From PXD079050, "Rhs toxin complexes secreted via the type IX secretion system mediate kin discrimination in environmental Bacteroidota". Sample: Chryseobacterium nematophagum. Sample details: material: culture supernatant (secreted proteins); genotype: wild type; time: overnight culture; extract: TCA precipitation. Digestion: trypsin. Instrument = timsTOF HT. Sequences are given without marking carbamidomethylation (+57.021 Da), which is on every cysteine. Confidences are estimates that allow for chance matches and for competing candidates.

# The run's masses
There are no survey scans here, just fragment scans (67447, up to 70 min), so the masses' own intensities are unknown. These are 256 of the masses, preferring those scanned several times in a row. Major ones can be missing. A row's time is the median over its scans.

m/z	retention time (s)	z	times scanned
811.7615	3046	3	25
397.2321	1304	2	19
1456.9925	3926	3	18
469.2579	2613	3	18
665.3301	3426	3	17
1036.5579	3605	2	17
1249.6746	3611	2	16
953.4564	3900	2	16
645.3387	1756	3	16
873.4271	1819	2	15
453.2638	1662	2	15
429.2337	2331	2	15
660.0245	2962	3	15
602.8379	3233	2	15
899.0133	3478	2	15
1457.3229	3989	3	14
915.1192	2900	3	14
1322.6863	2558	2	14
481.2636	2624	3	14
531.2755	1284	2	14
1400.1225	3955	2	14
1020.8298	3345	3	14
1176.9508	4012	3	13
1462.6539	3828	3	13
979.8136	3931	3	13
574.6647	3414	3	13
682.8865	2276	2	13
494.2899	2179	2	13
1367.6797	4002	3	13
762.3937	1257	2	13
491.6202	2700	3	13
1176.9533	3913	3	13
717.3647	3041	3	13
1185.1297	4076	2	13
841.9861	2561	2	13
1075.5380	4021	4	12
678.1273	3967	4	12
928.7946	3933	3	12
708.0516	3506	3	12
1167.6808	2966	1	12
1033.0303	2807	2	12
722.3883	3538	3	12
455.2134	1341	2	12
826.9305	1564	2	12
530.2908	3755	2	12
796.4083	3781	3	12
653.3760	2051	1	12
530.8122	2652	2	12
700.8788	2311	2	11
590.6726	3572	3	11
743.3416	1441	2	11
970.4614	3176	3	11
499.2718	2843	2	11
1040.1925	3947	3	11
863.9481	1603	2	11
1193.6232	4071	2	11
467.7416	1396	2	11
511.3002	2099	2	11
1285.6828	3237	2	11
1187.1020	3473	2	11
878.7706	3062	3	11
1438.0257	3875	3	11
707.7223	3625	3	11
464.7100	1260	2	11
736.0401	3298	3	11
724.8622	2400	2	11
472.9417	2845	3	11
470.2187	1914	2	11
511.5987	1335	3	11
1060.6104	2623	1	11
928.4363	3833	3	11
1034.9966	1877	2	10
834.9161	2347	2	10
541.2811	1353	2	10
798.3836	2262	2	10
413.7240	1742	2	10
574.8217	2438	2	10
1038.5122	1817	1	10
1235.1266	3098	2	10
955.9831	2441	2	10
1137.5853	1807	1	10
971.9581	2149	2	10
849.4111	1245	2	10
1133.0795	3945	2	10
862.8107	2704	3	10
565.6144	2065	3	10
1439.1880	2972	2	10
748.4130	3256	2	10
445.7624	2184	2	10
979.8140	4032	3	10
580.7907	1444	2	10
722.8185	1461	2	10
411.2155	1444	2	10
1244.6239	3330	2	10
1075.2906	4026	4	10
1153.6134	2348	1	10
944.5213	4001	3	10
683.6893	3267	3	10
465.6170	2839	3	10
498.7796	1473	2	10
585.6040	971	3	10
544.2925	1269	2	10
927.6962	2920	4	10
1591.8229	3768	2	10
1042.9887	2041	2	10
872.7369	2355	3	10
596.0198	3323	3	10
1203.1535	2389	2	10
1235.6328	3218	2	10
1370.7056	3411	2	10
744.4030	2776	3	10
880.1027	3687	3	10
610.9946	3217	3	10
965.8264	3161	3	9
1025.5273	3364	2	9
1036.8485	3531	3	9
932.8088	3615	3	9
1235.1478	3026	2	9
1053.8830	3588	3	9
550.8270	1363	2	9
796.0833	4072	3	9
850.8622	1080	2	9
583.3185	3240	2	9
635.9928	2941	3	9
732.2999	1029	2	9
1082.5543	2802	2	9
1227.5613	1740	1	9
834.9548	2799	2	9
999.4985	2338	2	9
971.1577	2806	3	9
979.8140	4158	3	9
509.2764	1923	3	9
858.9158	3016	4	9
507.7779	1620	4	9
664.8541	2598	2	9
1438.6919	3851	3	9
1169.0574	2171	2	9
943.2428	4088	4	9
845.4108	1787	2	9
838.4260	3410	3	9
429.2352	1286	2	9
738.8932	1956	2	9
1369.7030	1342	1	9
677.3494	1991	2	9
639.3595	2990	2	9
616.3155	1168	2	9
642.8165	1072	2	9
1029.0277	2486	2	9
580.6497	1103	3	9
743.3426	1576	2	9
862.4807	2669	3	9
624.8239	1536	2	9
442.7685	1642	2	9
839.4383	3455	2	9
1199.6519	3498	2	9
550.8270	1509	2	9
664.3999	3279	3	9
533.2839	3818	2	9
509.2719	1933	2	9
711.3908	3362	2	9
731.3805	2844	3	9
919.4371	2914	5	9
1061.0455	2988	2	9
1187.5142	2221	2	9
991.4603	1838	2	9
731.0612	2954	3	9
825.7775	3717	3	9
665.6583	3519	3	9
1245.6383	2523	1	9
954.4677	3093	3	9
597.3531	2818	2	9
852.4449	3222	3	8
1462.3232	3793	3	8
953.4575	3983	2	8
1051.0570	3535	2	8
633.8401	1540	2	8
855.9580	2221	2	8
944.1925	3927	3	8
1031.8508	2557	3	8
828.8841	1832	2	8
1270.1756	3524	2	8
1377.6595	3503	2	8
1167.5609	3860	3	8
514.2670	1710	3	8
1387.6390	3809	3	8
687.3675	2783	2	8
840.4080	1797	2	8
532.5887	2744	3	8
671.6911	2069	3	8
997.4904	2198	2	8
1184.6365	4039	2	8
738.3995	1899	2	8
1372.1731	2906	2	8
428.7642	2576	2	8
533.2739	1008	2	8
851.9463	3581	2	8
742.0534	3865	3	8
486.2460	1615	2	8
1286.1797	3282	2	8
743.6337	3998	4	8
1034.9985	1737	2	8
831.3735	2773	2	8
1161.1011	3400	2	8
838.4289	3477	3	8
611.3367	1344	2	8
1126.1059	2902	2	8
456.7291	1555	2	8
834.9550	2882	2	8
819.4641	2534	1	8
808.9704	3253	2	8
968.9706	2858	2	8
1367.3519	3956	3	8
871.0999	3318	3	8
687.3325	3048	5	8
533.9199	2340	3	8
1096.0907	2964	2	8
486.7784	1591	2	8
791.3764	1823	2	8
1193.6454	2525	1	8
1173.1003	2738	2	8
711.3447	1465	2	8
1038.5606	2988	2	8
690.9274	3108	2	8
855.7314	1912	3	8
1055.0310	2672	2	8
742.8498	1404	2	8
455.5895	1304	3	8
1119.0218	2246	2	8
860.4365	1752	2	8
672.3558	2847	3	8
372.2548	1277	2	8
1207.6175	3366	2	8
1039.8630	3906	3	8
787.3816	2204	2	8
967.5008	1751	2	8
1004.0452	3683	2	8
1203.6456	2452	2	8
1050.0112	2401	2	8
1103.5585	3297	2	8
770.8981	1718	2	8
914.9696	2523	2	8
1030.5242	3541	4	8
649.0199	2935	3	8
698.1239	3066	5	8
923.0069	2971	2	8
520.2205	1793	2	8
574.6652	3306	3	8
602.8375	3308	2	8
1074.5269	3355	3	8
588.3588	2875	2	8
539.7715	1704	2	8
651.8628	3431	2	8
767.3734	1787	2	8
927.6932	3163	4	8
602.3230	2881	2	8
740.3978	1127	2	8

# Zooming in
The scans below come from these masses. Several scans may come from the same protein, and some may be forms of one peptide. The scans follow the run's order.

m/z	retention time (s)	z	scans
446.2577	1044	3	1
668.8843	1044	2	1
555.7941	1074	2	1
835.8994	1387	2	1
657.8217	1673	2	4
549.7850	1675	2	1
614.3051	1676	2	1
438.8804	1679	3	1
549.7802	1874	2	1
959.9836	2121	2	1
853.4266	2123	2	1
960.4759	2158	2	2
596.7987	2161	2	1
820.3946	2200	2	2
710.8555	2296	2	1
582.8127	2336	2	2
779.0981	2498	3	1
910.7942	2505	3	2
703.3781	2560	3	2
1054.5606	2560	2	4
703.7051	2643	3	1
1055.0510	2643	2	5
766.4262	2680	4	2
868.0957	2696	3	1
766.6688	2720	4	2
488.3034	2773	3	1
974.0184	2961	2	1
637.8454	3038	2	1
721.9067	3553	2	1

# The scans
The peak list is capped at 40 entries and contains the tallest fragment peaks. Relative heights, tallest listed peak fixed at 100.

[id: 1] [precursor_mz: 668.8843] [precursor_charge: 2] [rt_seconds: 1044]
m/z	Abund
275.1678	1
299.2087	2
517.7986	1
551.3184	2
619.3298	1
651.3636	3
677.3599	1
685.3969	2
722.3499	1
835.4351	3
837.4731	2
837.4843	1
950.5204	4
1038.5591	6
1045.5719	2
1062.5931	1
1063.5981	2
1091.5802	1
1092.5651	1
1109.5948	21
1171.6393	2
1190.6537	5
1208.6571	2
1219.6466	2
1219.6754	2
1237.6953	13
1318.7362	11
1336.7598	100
First choice: VKASNGKTYIQK 0.99
Source protein: T9SS C-terminal target domain-containing protein (D1632_14900, A0A3M7L9F9)
Ion assignments:
parent 1336.7598
y10 1109.5948
y11 1237.6953
y9 1038.5591
b11 1190.6537
y11-H2O 1219.6754
y4 551.3184
b7 685.3969
b3 299.2087
b10 isotope 1063.5981
b10-NH3 1045.5719
y10-H2O 1091.5802
y7 837.4843
b10 1062.5931
y2 275.1678
y10-NH3 1092.5651

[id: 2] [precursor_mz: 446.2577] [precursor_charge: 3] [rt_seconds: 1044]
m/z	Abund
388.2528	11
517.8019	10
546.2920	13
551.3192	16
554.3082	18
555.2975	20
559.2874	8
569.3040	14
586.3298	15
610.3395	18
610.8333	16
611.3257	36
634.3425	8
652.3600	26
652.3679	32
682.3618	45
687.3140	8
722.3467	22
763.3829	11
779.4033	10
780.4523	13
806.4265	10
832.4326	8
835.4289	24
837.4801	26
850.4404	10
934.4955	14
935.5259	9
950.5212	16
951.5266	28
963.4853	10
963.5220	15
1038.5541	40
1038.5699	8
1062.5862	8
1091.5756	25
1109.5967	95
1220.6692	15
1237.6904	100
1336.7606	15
Same neutral mass as scan 1, at another charge and at about the same time. Shared peaks include that scan's b10, y4, y7, y9, y10 and y11.
First choice: VKASNGKTYIQK 0.99
Source protein: T9SS C-terminal target domain-containing protein (D1632_14900, A0A3M7L9F9)
Ion assignments:
y11 1237.6904
y10 1109.5967
y9 1038.5541
y5 652.3679
y8 951.5266
y7 837.4801
y10-H2O 1091.5756
y10 2+ 555.2975
y11-H2O 2+ 610.3395
y11-NH3 2+ 610.8333
y4 551.3192
y11-NH3 1220.6692
parent 1336.7606
y8-NH3 934.4955
y10-H2O 2+ 546.2920
y6 780.4523
y3 388.2528
b10 1062.5862

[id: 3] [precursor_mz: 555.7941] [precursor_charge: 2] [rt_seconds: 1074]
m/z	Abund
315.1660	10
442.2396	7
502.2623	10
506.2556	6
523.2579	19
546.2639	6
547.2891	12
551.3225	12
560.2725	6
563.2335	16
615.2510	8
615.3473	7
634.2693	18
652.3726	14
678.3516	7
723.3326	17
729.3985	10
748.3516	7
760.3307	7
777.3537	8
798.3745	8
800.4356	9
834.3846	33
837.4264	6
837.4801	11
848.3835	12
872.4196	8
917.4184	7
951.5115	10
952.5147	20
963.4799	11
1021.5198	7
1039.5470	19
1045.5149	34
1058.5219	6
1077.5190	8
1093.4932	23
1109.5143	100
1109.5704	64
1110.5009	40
Relative to scan 2, this peptide measures about 226.18 Da lighter. Recurring here: scan 2's y4, y5 and y7.
First choice: ASN(deam)GKTYIQK 0.99
Source protein: T9SS C-terminal target domain-containing protein (D1632_14900, A0A3M7L9F9)
Ion assignments:
y8 952.5147
y9 1039.5470
b7 723.3326
y5 652.3726
parent-NH3 2+ 547.2891
y4 551.3225
y7 837.4801
y9-H2O 1021.5198
b6 560.2725

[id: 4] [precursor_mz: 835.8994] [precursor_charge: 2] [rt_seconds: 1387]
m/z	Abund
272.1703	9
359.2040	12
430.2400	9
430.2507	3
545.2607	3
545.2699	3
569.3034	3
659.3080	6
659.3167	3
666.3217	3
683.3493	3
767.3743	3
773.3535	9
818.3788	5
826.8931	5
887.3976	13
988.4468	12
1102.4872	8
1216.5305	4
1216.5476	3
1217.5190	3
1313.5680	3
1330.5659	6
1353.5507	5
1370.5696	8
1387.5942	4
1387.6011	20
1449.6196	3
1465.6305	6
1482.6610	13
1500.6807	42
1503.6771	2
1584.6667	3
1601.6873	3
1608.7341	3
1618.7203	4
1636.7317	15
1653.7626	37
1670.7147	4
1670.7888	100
First choice: GIIGNNNTNNNDASPR 0.99
Source protein: Multidrug transporter (D1632_07335, A0A3M7LD96)
Ion assignments:
parent 1670.7888
y14 1500.6807
y14-H2O 1482.6610
y8 887.3976
y9 988.4468
y3 359.2040
y2 272.1703
y7 773.3535
y4 430.2400
y13-NH3 1370.5696
y10 1102.4872
y6 659.3080
y12 1330.5659
parent-H2O 2+ 826.8931
y13 1387.5942
y11 1216.5305
y5 545.2699
b7 683.3493
b8-NH3 767.3743
b6 569.3034
b7-NH3 666.3217

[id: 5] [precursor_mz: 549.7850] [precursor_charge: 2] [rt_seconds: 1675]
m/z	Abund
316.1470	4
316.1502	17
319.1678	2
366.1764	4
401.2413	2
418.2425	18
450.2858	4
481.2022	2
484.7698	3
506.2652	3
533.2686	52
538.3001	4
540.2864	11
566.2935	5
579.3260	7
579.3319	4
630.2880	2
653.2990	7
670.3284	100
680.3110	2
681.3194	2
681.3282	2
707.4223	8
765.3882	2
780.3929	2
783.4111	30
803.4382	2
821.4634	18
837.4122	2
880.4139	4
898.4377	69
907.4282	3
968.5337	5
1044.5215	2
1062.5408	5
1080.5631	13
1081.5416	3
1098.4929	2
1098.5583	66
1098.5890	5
First choice: SIDIHDVSGR 0.99
Source protein: T9SS C-terminal target domain-containing protein (D1632_14900, A0A3M7L9F9)
Ion assignments:
y6 670.3284
y8 898.4377
parent 1098.5583
y5 533.2686
y7 783.4111
y4 418.2425
b3 316.1502
y6-NH3 653.2990
b5 566.2935
a5 538.3001
internal DIH 366.1764
y9 2+ 506.2652
b6 681.3194
internal DIHD 481.2022
b7 780.3929

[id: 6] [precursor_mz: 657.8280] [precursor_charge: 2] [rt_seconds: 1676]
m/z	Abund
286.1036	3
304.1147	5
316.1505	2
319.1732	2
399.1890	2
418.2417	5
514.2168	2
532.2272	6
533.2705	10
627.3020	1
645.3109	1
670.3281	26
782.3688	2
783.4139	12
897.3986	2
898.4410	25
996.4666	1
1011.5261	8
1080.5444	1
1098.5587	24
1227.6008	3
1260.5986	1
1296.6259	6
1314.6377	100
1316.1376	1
Against scan 5, this peptide measures about 216.09 Da heavier. The peaks in common include that scan's y4, y5, y6, y7 and y8. Moved by the same mass: scan 5's b3 to 532.2272 (b5 here), b5 to 782.3688 (b7 here), b6 to 897.3986 (b8 here), b7 to 996.4666 (b9 here).
First choice: SESIDIHDVSGR 0.90
Source protein: T9SS C-terminal target domain-containing protein (D1632_14900, A0A3M7L9F9)
Ion assignments:
parent 1314.6377
y6 670.3281
y8 898.4410
y10 1098.5587
y7 783.4139
y5 533.2705
y9 1011.5261
b5 532.2272
y4 418.2417
b3 304.1147
b3-H2O 286.1036
y11 1227.6008
b5-H2O 514.2168
b7 782.3688
y3 319.1732
internal SID 316.1505
b4-H2O 399.1890
b8 897.3986
y10-H2O 1080.5444
b9 996.4666
b6 645.3109
b6-H2O 627.3020

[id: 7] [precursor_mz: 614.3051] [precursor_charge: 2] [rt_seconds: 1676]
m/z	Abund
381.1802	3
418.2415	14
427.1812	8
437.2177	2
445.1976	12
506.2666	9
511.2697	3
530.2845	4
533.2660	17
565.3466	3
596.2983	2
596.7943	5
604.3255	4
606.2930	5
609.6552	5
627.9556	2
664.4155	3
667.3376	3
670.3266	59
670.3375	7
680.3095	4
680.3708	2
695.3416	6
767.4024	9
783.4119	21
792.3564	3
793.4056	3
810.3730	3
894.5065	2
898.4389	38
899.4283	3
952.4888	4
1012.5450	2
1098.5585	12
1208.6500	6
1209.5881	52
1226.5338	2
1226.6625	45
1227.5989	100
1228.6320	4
Compared with scan 6, this peptide measures about 87.05 Da lighter. Shared peaks include that scan's y4, y5, y6, y7, y8 and y10.
First choice: ESIDIHDVSGR 0.99
Source protein: T9SS C-terminal target domain-containing protein (D1632_14900, A0A3M7L9F9)
Ion assignments:
parent 1227.5989
y6 670.3266
y8 898.4389
y7 783.4119
y5 533.2660
y4 418.2415
y10 1098.5585
b4 445.1976
y9 2+ 506.2666
b4-H2O 427.1812
b6 695.3416
b7 810.3730
b7-H2O 792.3564

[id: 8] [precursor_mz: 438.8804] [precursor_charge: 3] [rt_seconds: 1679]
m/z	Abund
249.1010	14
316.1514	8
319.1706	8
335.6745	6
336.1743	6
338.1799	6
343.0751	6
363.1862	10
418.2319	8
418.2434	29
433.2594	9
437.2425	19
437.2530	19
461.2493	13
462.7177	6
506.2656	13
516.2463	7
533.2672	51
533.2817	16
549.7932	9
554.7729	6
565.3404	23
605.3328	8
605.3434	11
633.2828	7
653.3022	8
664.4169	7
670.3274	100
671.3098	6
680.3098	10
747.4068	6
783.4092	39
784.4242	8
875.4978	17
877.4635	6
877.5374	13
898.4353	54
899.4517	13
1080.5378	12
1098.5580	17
The same neutral mass as scan 6, in a different charge state and at about the same time. Shared peaks include scan 6's y3, y4, y5, y6, y7, y8 and y10.
First choice: SESIDIHDVSGR 0.99
Source protein: T9SS C-terminal target domain-containing protein (D1632_14900, A0A3M7L9F9)
Ion assignments:
y6 670.3274
y8 898.4353
y5 533.2672
y7 783.4092
y4 418.2434
y10 1098.5580
y9 2+ 506.2656
y10-H2O 1080.5378
y3 319.1706
internal SID 316.1514
y6-NH3 653.3022
y5-NH3 516.2463

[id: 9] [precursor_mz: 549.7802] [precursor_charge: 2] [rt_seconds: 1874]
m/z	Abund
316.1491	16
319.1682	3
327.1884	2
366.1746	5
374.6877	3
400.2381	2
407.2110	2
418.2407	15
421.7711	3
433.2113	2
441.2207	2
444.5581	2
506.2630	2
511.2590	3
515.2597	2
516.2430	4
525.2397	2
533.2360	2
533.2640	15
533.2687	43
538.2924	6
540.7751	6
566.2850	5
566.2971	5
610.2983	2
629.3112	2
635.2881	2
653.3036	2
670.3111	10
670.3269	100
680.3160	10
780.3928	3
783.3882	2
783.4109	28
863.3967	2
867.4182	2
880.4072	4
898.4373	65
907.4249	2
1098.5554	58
The same precursor as scan 5, but 3 min later. The peaks in common include scan 5's b5, b7, y4, y5, y6, y7, y8 and y9 2+.
First choice: SIDIHDVSGR 0.99
Source protein: T9SS C-terminal target domain-containing protein (D1632_14900, A0A3M7L9F9)
Ion assignments:
y6 670.3269
y8 898.4373
parent 1098.5554
y5 533.2687
y7 783.4109
b3 316.1491
y4 418.2407
parent-H2O 2+ 540.7751
b5 566.2971
internal DIH 366.1746
y5-NH3 516.2430
y3 319.1682
b7 780.3928
b8 867.4182
y5-H2O 515.2597
y6-NH3 653.3036
y9 2+ 506.2630

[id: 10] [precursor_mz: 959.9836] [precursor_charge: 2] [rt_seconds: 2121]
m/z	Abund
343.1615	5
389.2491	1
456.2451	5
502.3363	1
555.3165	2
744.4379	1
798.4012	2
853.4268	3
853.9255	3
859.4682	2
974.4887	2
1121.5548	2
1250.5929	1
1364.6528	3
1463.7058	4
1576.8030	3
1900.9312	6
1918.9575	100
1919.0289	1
First choice: NVEIVNEFDDNQIKNK 0.99
Source protein: DUF695 domain-containing protein (D1632_15400, A0A3M7LAE1)
Ion assignments:
parent 1918.9575
b4 456.2451
b3 343.1615
y12 1463.7058
y11 1364.6528
y13 1576.8030
y14 2+ isotope 853.9255
y14 2+ 853.4268
y9 1121.5548
b5 555.3165
y8 974.4887
b7 798.4012
y7 859.4682
y4 502.3363
y10 1250.5929
y6 744.4379
y3 389.2491

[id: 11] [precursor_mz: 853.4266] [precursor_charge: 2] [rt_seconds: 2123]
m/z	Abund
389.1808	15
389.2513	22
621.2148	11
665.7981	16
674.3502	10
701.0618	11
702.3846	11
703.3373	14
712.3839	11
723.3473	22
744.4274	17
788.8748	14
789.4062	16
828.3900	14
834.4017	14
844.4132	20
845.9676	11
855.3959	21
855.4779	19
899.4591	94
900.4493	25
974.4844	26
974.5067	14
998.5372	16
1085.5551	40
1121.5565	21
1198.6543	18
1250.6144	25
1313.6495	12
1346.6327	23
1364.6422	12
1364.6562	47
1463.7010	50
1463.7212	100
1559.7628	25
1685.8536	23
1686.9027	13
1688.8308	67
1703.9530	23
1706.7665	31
Relative to scan 10, the neutral mass is about 213.11 Da lighter. Shared peaks include that scan's y3, y6, y8, y9, y10, y11 and y12.
First choice: EIVNEFDDNQIKNK 0.99
Source protein: DUF695 domain-containing protein (D1632_15400, A0A3M7LAE1)
Ion assignments:
y12 1463.7212
y8 974.4844
y10 1250.6144
b13 1559.7628
y11-H2O 1346.6327
b12 2+ 723.3473
y3 389.2513
y9 1121.5565
parent-H2O 2+ 844.4132
y6 744.4274
y11 1364.6422

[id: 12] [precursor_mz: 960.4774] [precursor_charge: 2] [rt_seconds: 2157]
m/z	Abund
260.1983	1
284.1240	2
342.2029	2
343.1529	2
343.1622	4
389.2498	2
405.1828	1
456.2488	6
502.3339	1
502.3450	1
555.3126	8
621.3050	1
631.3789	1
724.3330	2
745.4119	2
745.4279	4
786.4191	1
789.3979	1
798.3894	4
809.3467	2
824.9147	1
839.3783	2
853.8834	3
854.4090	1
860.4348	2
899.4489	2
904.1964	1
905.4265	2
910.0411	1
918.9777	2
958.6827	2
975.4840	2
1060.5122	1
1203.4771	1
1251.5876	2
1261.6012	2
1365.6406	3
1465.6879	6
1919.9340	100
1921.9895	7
Compared with scan 10, this peptide measures about 0.99 Da heavier. Recurring here: that scan's b3, b4, b5, b7, y3 and y4. Moved by the same mass: that scan's y6 to 745.4279, y8 to 975.4840, y10 to 1251.5876, y11 to 1365.6406.
First choice: NVEIVNEFDDNQ(deam)IKNK 0.95
Source protein: DUF695 domain-containing protein (D1632_15400, A0A3M7LAE1)
Ion assignments:
parent 1919.9340
b5 555.3126
b4 456.2488
b3 343.1622
b7 798.3894
y6 745.4279
y11 1365.6406
y3 389.2498
y7 860.4348
y8 975.4840
y10 1251.5876
internal VEI 342.2029
y12-NH3 2+ 724.3330
y13 2+ 789.3979
y5 631.3789
y4 502.3339
b9 1060.5122

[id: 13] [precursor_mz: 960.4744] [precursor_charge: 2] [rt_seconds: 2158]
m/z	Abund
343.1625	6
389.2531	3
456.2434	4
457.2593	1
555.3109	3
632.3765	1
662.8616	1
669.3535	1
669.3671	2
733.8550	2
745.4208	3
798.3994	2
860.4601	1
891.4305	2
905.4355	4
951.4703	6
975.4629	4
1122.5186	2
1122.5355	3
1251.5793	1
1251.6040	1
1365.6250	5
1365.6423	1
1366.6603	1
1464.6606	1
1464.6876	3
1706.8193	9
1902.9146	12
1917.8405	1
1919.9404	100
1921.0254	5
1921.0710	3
Same precursor as scan 12 and at about the same time. The peaks in common include that scan's b4, b5, b7, y3, y6, y8, y10 and y11.
First choice: NVEIVNEFDDNQ(deam)IKNK 0.55; else NVEIVNEFDDN(deam)QIKNK 0.35; else NVEIVNEFDDNQIKN(deam)K 0.05
Source protein: DUF695 domain-containing protein (D1632_15400, A0A3M7LAE1)
Ion assignments for the first candidate:
parent 1919.9404
y14 1706.8193
parent-H2O 2+ 951.4703
b3 343.1625
y11 1365.6250
b4 456.2434
y8 975.4629
b5 555.3109
y3 389.2531
y9 1122.5355
y6 745.4208
y12 1464.6876
b7 798.3994
y10 1251.5793
y7 860.4601
b6 669.3535

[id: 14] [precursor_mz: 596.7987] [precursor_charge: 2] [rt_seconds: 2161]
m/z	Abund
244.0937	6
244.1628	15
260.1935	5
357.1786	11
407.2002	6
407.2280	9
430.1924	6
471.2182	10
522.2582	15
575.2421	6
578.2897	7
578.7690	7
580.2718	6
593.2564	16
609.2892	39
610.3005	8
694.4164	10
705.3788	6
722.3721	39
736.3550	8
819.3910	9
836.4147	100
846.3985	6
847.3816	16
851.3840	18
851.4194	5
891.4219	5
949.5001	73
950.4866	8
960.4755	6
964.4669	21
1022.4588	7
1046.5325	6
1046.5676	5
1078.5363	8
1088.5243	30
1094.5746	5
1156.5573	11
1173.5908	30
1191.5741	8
First choice: NEINISDYPK 0.99
Source protein: T9SS C-terminal target domain-containing protein (D1632_14900, A0A3M7L9F9)
Ion assignments:
y7 836.4147
y8 949.5001
y5 609.2892
y6 722.3721
y2 244.1628
y4 522.2582
b3 357.1786
b4 471.2182
y3 407.2280
y7-NH3 819.3910
y9 1078.5363
b2 244.0937
internal NISD 430.1924

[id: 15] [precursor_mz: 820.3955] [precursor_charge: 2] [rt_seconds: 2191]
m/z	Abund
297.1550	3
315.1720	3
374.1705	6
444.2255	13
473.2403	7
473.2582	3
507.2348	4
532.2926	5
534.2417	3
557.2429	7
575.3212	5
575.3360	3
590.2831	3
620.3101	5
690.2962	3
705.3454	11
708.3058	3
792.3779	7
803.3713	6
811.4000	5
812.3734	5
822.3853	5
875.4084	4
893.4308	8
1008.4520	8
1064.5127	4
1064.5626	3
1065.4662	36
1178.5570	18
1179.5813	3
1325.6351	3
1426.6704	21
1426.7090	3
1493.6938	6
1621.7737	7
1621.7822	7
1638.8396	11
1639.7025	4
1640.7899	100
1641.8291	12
First choice: NVTFIGDTSGDSDAIK 0.99
Source protein: Multidrug transporter (D1632_07335, A0A3M7LD96)
Ion assignments:
y11 1065.4662
y14 1426.6704
y12 1178.5570
b4-H2O 444.2255
y7 705.3454
y10 1008.4520
y9 893.4308
y8 792.3779
b15 1493.6938
b5 575.3212
parent-H2O 2+ 811.4000
y9-H2O 875.4084
b3-H2O 297.1550
b3 315.1720
y13 1325.6351

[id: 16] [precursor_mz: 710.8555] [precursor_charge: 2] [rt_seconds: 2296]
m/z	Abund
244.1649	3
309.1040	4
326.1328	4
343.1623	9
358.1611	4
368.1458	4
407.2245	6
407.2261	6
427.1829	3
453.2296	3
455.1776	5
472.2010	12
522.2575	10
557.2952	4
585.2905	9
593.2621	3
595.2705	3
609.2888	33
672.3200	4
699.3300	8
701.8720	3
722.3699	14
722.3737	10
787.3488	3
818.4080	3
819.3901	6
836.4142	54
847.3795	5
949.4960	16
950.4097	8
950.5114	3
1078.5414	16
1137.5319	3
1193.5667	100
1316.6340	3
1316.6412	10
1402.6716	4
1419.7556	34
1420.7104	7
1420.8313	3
Against scan 14, this peptide measures about 228.11 Da heavier. The peaks in common include that scan's y2, y3, y4, y5, y6, y7, y8 and y9. Moved by the same mass: that scan's b2 to 472.2010 (b4 here), b3 to 585.2905 (b5 here), b4 to 699.3300 (b6 here).
First choice: NIN(deam)EINISDYPK 0.98
Source protein: T9SS C-terminal target domain-containing protein (D1632_14900, A0A3M7L9F9)
Ion assignments:
y10 1193.5667
y7 836.4142
y5 609.2888
y9 1078.5414
y8 949.4960
b4 472.2010
y6 722.3737
y4 522.2575
b5 585.2905
b3 343.1623
b6 699.3300
y7-NH3 819.3901
y3 407.2261
b4-NH3 455.1776
a5 557.2952
b3-NH3 326.1328
internal IN(deam)E 358.1611
y2 244.1649
y7-H2O 818.4080

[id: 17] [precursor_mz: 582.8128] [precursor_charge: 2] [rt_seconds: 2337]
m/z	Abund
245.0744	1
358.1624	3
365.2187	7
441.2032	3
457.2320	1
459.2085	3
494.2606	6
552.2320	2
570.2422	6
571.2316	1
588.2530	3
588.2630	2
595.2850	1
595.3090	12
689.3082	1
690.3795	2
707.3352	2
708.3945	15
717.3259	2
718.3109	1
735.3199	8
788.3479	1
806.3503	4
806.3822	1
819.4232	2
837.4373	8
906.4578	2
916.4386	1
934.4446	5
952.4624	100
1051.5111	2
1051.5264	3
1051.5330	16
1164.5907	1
First choice: unidentified

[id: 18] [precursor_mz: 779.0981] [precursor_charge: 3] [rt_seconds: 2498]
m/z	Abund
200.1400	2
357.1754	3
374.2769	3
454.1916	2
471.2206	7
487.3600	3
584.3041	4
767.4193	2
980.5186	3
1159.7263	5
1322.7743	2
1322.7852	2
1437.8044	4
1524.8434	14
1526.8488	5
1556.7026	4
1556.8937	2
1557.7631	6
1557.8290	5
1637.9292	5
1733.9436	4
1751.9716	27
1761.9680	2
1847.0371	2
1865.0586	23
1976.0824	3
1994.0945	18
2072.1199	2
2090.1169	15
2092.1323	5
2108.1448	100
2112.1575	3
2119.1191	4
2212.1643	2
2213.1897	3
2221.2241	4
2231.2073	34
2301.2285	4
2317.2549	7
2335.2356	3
Against scan 14, the neutral mass is about 1142.69 Da heavier. Moved by the same mass: that scan's y5 to 1751.9716 (y15 here), y6 to 1865.0586 (y16 here), y9 to 2221.2241 (y19 here).
First choice: NINEINISDYPKGNYILKVK 0.99
Source protein: T9SS C-terminal target domain-containing protein (D1632_14900, A0A3M7L9F9)
Ion assignments:
y18 2108.1448
y15 1751.9716
y16 1865.0586
y17 1994.0945
y13 1524.8434
b4 471.2206
y14 1637.9292
y10 1159.7263
y19 2221.2241
b5 584.3041
y12 1437.8044
y17-H2O 1976.0824
internal INE 357.1754
y4 487.3600
y3 374.2769
y11 1322.7852
y16-H2O 1847.0371
b4-NH3 454.1916
a2 200.1400

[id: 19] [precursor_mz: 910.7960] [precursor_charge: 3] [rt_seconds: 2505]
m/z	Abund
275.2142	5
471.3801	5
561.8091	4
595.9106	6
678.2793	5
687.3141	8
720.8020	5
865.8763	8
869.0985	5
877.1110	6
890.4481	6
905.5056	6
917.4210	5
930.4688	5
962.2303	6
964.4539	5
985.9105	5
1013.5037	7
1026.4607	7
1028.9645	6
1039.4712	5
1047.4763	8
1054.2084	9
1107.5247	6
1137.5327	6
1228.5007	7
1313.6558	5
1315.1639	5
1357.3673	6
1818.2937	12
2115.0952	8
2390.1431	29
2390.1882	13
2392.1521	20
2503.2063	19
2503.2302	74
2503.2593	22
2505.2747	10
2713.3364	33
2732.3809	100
First choice: NIIDCAPNLKEWEYSYYKPAKK 0.60
Source protein: DUF695 domain-containing protein (D1632_15400, A0A3M7LAE1), if the peptide is right
Ion assignments:
y20 2503.2302
y19 2390.1431
b6 687.3141
y17 2115.0952
b15 2+ 917.4210

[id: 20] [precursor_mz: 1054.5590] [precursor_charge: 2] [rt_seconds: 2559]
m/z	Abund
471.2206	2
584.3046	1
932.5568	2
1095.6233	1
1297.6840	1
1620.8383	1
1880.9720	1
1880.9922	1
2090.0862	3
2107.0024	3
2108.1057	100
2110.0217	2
Compared with scan 18, this peptide measures about 227.17 Da lighter. The peaks in common include that scan's b4 and b5. Shifted by that mass: scan 18's y10 to 932.5568 (y8 here), y11 to 1095.6233 (y9 here), y13 to 1297.6840 (y11 here), y18 to 1880.9720 (y16 here).
First choice: NINEINISDYPKGNYILK 0.90
Source protein: T9SS C-terminal target domain-containing protein (D1632_14900, A0A3M7L9F9)
Ion assignments:
parent 2108.1057
b4 471.2206
y8 932.5568
y16 1880.9720
b5 584.3046
y11 1297.6840
y9 1095.6233

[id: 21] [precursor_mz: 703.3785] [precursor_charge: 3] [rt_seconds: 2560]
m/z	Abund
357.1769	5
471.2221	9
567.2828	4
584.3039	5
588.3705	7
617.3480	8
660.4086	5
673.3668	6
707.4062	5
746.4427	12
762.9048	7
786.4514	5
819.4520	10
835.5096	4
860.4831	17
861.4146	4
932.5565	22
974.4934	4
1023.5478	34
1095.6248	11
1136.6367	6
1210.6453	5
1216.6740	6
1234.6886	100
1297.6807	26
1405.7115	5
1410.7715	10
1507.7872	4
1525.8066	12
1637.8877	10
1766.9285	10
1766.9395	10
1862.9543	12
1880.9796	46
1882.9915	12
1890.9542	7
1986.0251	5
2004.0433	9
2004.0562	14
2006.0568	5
The same neutral mass as scan 20, in a different charge state and at about the same time. The peaks in common include scan 20's b4, b5, y8, y9, y11 and y16.
First choice: NINEINISDYPKGNYILK 0.99
Source protein: T9SS C-terminal target domain-containing protein (D1632_14900, A0A3M7L9F9)
Ion assignments:
y16 1880.9796
y11 1297.6807
y8 932.5565
y16-H2O 1862.9543
y9 1095.6248
y15 1766.9285
y14 1637.8877
y14 2+ 819.4520
y12 1410.7715
b4 471.2221
y13 2+ 762.9048
internal PKGNYI 673.3668
b5 584.3039
y10 1210.6453
internal INE 357.1769
y6 707.4062
y13-NH3 1507.7872
y7 835.5096
b5-NH3 567.2828
Apparently also in the isolation window: GIPIYNSAGSALIK (2+), giving y6 588.3705, y8 746.4427, y9 860.4831, y10 1023.5478, y11 1136.6367

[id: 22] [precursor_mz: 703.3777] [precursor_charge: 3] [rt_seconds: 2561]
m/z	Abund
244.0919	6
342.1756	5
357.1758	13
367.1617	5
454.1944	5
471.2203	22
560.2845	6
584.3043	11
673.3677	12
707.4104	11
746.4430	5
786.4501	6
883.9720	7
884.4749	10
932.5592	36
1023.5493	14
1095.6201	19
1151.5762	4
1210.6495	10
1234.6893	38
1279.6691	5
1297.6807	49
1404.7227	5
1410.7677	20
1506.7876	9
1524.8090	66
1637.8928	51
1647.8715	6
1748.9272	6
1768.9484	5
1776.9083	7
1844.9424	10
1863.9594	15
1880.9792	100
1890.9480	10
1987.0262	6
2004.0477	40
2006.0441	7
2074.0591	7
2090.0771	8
Same precursor as scan 21 and at about the same time. The peaks in common include that scan's y6, y8, y9, y10, y11, y12, y14 and y16.
First choice: NINEINISDYPKGNYILK 0.99
Source protein: T9SS C-terminal target domain-containing protein (D1632_14900, A0A3M7L9F9)
Ion assignments:
y16 1880.9792
y13 1524.8090
y14 1637.8928
y11 1297.6807
y8 932.5592
b4 471.2203
y12 1410.7677
y9 1095.6201
y16-NH3 1863.9594
internal INE 357.1758
internal PKGNYI 673.3677
y6 707.4104
b5 584.3043
y15 2+ isotope 884.4749
y10 1210.6495
y13-H2O 1506.7876
y15 2+ 883.9720
internal PKGNY 560.2845
internal NE 244.0919
y15-H2O 1748.9272
b3 342.1756
b4-NH3 454.1944
y11-H2O 1279.6691

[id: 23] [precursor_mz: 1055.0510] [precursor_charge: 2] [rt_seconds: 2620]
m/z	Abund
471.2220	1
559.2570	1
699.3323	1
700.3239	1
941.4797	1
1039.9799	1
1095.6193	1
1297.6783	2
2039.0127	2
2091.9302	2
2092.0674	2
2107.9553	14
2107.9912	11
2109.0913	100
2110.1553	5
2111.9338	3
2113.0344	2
Relative to scan 21, the neutral mass is about 0.97 Da heavier. The peaks in common include scan 21's b4, y9 and y11.
First choice: NINEIN(deam)ISDYPKGNYILK 0.80
Source protein: T9SS C-terminal target domain-containing protein (D1632_14900, A0A3M7L9F9), if the peptide is right
Ion assignments:
parent 2109.0913
y11 1297.6783
y16 2+ 941.4797
y9 1095.6193
b6 699.3323
b4 471.2220

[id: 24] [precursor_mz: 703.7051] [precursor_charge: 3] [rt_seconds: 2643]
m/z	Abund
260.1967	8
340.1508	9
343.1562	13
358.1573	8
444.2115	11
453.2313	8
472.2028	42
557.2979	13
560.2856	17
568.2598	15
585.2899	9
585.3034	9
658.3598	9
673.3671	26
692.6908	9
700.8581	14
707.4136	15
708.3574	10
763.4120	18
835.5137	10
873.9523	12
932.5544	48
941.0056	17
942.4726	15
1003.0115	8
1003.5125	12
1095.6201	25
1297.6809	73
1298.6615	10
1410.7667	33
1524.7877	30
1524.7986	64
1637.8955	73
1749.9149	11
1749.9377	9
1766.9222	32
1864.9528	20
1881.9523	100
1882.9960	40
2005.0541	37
Relative to scan 21, the neutral mass is about 0.98 Da heavier. The peaks in common include that scan's y6, y7, y8, y9, y11, y12, y14 and y15. Moved by the same mass: scan 21's b4 to 472.2028, b5 to 585.2899.
First choice: N(deam)INEINISDYPKGNYILK 0.60; else NIN(deam)EINISDYPKGNYILK 0.30
Source protein: T9SS C-terminal target domain-containing protein (D1632_14900, A0A3M7L9F9)
Ion assignments for the first candidate:
y14 1637.8955
y11 1297.6809
y13 1524.7986
y8 932.5544
b4 472.2028
y12 1410.7667
y15 1766.9222
internal PKGNYI 673.3671
y9 1095.6201
internal PKGNY 560.2856
y16 2+ 941.0056
y6 707.4136
b5-NH3 568.2598
b3 343.1562
a5 557.2979
a4 444.2115
y15-NH3 1749.9149
y7 835.5137
b5 585.2899
y2 260.1967

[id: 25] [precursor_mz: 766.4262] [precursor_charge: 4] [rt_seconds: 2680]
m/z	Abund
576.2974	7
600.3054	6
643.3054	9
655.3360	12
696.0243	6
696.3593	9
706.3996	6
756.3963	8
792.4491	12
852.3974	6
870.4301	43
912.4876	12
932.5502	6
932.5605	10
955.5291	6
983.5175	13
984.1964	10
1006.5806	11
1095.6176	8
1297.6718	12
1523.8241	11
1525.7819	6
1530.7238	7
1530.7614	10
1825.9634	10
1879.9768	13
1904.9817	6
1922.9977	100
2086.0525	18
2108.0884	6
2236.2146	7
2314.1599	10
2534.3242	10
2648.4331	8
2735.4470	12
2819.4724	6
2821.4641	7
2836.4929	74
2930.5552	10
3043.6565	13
Against scan 21, the neutral mass is about 954.56 Da heavier. The peaks in common include that scan's y8, y9 and y11.
First choice: ILTSINNAKNINEINISDYPKGNYILK 0.90
Source protein: T9SS C-terminal target domain-containing protein (D1632_14900, A0A3M7L9F9)
Ion assignments:
y25 2836.4929
y24 2735.4470
y11 1297.6718
y24 3+ 912.4876
y8 932.5605
y9 1095.6176
y23 2648.4331
y19 2236.2146
y18 2108.0884
y25-NH3 2819.4724

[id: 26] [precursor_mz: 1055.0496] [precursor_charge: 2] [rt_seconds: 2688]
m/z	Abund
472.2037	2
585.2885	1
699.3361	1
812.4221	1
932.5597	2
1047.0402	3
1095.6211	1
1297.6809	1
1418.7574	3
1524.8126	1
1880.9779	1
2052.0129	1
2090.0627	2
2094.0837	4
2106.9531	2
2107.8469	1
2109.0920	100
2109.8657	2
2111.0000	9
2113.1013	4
Compared with scan 21, the neutral mass is about 0.97 Da heavier. The peaks in common include that scan's y8, y9, y11 and y16. Shifted by that mass: scan 21's b4 to 472.2037, b5 to 585.2885.
First choice: N(deam)INEINISDYPKGNYILK 0.80; else NIN(deam)EINISDYPKGNYILK 0.10
Source protein: T9SS C-terminal target domain-containing protein (D1632_14900, A0A3M7L9F9)
Ion assignments for the first candidate:
parent 2109.0920
b4 472.2037
y8 932.5597
y16 1880.9779
b7 812.4221
y13 1524.8126
y11 1297.6809
b6 699.3361
y9 1095.6211
b5 585.2885

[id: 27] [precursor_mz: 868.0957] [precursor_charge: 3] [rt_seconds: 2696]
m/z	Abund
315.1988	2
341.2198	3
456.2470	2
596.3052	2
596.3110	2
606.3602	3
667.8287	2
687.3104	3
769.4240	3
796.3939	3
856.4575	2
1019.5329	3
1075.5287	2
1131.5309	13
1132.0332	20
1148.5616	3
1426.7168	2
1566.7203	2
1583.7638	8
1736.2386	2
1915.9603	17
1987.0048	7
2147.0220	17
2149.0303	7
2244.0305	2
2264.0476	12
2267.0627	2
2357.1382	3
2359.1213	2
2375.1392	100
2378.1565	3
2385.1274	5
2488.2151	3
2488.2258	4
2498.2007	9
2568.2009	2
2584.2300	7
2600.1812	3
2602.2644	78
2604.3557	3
First choice: NIIDCAPNLKEWEYSYYKPAK 0.99
Source protein: DUF695 domain-containing protein (D1632_15400, A0A3M7LAE1)
Ion assignments:
y19 2375.1392
parent 2602.2644
y18 2+ isotope 1132.0332
y17 2147.0220
y15 1915.9603
y18 2+ 1131.5309
b13 1583.7638
y16 1987.0048
b19 2385.1274
y20 2488.2258
y6 769.4240
y8 1019.5329
b3 341.2198
b6 687.3104
y12 2+ 796.3939
y9 1148.5616
y5 606.3602
y19-H2O 2357.1382
y7 856.4575
y18-H2O 2244.0305
b4 456.2470
b13-NH3 1566.7203
y10 2+ 667.8287
y3 315.1988

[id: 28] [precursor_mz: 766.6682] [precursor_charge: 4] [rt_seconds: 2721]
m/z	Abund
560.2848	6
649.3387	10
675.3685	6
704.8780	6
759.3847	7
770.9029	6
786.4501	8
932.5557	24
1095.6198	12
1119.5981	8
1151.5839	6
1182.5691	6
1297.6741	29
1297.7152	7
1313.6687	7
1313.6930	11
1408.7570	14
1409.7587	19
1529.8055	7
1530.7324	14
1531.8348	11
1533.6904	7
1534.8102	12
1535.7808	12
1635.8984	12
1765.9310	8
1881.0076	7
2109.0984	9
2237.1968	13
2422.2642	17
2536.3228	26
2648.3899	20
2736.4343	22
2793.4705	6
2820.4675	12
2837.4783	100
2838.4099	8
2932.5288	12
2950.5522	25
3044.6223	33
First choice: ILTSINNAKNIN(deam)EINISDYPKGNYILK 0.30; else ILTSINNAKN(deam)INEINISDYPKGNYILK 0.30; else ILTSINN(deam)AKNINEINISDYPKGNYILK 0.10; else ILTSIN(deam)NAKNINEINISDYPKGNYILK 0.10
Source protein: T9SS C-terminal target domain-containing protein (D1632_14900, A0A3M7L9F9)
Ion assignments for the first candidate:
y25 2837.4783
y11 1297.6741
y22 2536.3228
y26 2950.5522
y8 932.5557
y24 2736.4343
b13-H2O isotope 1409.7587
y21 2422.2642
b13-H2O 1408.7570
y19 2237.1968
b15-H2O 1635.8984
y25-NH3 2820.4675
y26-H2O 2932.5288
y9 1095.6198
y11 2+ 649.3387
y18 2109.0984
b12 1297.7152
internal PKGNY 560.2848
b13-H2O 2+ 704.8780

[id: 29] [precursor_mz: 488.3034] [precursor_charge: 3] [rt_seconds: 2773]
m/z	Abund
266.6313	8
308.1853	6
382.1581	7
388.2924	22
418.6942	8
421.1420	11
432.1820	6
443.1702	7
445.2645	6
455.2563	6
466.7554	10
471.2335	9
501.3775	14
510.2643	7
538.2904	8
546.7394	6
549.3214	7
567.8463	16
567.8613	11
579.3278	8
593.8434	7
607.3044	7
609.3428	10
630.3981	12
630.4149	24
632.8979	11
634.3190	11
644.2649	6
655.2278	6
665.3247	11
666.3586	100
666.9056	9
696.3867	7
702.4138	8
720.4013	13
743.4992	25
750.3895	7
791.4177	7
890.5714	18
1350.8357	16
First choice: LSKPFFIELLKK 0.99
Source protein: Crp/Fnr family transcriptional regulator (D1632_11160, A0A3M7LC76)
Ion assignments:
y6 743.4992
y5 630.4149
y3 388.2924
y7 890.5714
y9 2+ 567.8463
y4 501.3775
b6 720.4013
internal PFFIE 634.3190
y11-NH3 2+ 666.9056

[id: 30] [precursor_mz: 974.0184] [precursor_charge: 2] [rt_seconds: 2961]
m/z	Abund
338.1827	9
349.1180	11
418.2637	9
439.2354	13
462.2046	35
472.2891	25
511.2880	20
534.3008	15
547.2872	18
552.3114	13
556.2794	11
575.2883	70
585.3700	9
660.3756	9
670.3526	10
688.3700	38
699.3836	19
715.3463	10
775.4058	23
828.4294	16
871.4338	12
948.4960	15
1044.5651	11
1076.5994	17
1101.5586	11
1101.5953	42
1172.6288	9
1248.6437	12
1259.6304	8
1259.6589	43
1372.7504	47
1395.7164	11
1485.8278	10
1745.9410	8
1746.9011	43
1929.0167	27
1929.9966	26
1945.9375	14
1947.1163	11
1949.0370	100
First choice: SNM(ox)LIISAGGNNDLLSIAK 0.99
Source protein: DUF695 domain-containing protein (D1632_15400, A0A3M7LAE1)
Ion assignments:
b5 575.2883
y14 1372.7504
y13 1259.6589
y11 1101.5953
b6 688.3700
b4 462.2046
b7 775.4058
b5-CH4SO 511.2880
a5 547.2872
b8-H2O 828.4294
b3 349.1180
y10 1044.5651
b6-H2O 670.3526
y15 1485.8278
a6 660.3756
y4 418.2637
y12 1172.6288
y17 1745.9410

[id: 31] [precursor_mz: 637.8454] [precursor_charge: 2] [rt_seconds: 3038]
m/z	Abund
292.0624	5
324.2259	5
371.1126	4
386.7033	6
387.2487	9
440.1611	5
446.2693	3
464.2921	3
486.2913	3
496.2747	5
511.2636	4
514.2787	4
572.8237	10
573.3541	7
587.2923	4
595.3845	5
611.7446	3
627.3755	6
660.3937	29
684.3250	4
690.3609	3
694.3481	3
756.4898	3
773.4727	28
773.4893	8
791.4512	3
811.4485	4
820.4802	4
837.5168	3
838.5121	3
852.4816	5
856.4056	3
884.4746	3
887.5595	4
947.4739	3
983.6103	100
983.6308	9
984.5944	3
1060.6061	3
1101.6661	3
First choice: MCPIISALELK 0.90
Source protein: Sulfurtransferase (D1632_02560, A0A3M7LFI0)
Ion assignments:
y9 983.6103
y6 660.3937
y7 773.4727
y7 2+ 387.2487
y5 573.3541
internal PII 324.2259
b6-H2O 684.3250

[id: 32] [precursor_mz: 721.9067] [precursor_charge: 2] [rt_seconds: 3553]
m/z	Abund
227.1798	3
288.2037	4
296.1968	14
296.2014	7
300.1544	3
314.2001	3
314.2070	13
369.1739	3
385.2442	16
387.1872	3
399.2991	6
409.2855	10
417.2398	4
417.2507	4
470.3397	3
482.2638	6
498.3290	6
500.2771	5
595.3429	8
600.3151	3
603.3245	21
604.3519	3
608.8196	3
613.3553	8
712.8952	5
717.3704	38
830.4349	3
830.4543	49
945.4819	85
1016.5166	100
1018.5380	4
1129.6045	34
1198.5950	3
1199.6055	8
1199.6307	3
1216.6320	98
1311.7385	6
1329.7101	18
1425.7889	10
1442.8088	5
First choice: ILSLADLNWEIR 0.99
Source protein: DUF695 domain-containing protein (D1632_15400, A0A3M7LAE1)
Ion assignments:
y8 1016.5166
y10 1216.6320
y7 945.4819
y6 830.4543
y5 717.3704
y9 1129.6045
y4 603.3245
y11 1329.7101
internal LSLA 385.2442
b3-H2O 296.1968
b3 314.2070
b4-H2O 409.2855
y10-NH3 1199.6055
b6-H2O 595.3429
b6 613.3553
b5 498.3290
parent-H2O 2+ 712.8952
parent 1442.8088
y2 288.2037
y3 417.2507
internal LAD 300.1544
internal SLAD 387.1872
y10-NH3 2+ 600.3151
y10 2+ 608.8196

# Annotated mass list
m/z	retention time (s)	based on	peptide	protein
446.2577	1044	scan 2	VKASNGKTYIQK	T9SS C-terminal target domain-containing protein (A0A3M7L9F9)
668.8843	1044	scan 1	VKASNGKTYIQK	T9SS C-terminal target domain-containing protein (A0A3M7L9F9)
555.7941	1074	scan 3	ASN(deam)GKTYIQK	T9SS C-terminal target domain-containing protein (A0A3M7L9F9)
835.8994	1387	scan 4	GIIGNNNTNNNDASPR	Multidrug transporter (A0A3M7LD96)
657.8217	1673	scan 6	SESIDIHDVSGR	T9SS C-terminal target domain-containing protein (A0A3M7L9F9)
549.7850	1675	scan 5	SIDIHDVSGR	T9SS C-terminal target domain-containing protein (A0A3M7L9F9)
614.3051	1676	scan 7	ESIDIHDVSGR	T9SS C-terminal target domain-containing protein (A0A3M7L9F9)
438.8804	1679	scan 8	SESIDIHDVSGR	T9SS C-terminal target domain-containing protein (A0A3M7L9F9)
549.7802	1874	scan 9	SIDIHDVSGR	T9SS C-terminal target domain-containing protein (A0A3M7L9F9)
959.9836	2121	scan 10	NVEIVNEFDDNQIKNK	DUF695 domain-containing protein (A0A3M7LAE1)
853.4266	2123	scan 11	EIVNEFDDNQIKNK	DUF695 domain-containing protein (A0A3M7LAE1)
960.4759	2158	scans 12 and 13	NVEIVNEFDDNQ(deam)IKNK	DUF695 domain-containing protein (A0A3M7LAE1)
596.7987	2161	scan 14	NEINISDYPK	T9SS C-terminal target domain-containing protein (A0A3M7L9F9)
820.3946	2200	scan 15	NVTFIGDTSGDSDAIK	Multidrug transporter (A0A3M7LD96)
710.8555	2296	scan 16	NIN(deam)EINISDYPK	T9SS C-terminal target domain-containing protein (A0A3M7L9F9)
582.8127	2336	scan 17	not assigned	-
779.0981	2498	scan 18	NINEINISDYPKGNYILKVK	T9SS C-terminal target domain-containing protein (A0A3M7L9F9)
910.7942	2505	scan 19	NIIDCAPNLKEWEYSYYKPAKK (uncertain)	DUF695 domain-containing protein (A0A3M7LAE1), if the peptide is right
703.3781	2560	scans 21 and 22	NINEINISDYPKGNYILK	T9SS C-terminal target domain-containing protein (A0A3M7L9F9)
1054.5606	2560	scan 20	NINEINISDYPKGNYILK	T9SS C-terminal target domain-containing protein (A0A3M7L9F9)
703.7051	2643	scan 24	N(deam)INEINISDYPKGNYILK (site uncertain)	T9SS C-terminal target domain-containing protein (A0A3M7L9F9)
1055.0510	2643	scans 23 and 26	NINEIN(deam)ISDYPKGNYILK (uncertain)	T9SS C-terminal target domain-containing protein (A0A3M7L9F9), if the peptide is right
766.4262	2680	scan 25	ILTSINNAKNINEINISDYPKGNYILK	T9SS C-terminal target domain-containing protein (A0A3M7L9F9)
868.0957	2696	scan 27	NIIDCAPNLKEWEYSYYKPAK	DUF695 domain-containing protein (A0A3M7LAE1)
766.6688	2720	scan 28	ILTSINNAKNIN(deam)EINISDYPKGNYILK (site uncertain)	T9SS C-terminal target domain-containing protein (A0A3M7L9F9)
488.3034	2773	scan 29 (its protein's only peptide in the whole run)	LSKPFFIELLKK	Crp/Fnr family transcriptional regulator (A0A3M7LC76) (rests on one peptide)
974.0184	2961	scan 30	SNM(ox)LIISAGGNNDLLSIAK	DUF695 domain-containing protein (A0A3M7LAE1)
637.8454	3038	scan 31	MCPIISALELK	Sulfurtransferase (A0A3M7LFI0)
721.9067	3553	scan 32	ILSLADLNWEIR	DUF695 domain-containing protein (A0A3M7LAE1)

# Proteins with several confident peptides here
- Scans 1, 2, 3, 5, 6, 7, 8, 9, 14, 16, 18, 20, 21, 22, 24, 25, 26 and 28: 10 peptides of T9SS C-terminal target domain-containing protein (D1632_14900, A0A3M7L9F9). These scans cover residues 271-321 of its 325 residues. Scan 23 may belong here too.
- Scans 4 and 15: 2 peptides of Multidrug transporter (D1632_07335, A0A3M7LD96). These scans cover residues 257-272 and 279-294 of its 386 residues.
- Scans 10, 11, 12, 13, 27, 30 and 32: 5 peptides of DUF695 domain-containing protein (D1632_15400, A0A3M7LAE1). These scans cover residues 37-48, 54-93 and 168-183 of its 197 residues. Scan 19 may belong here too.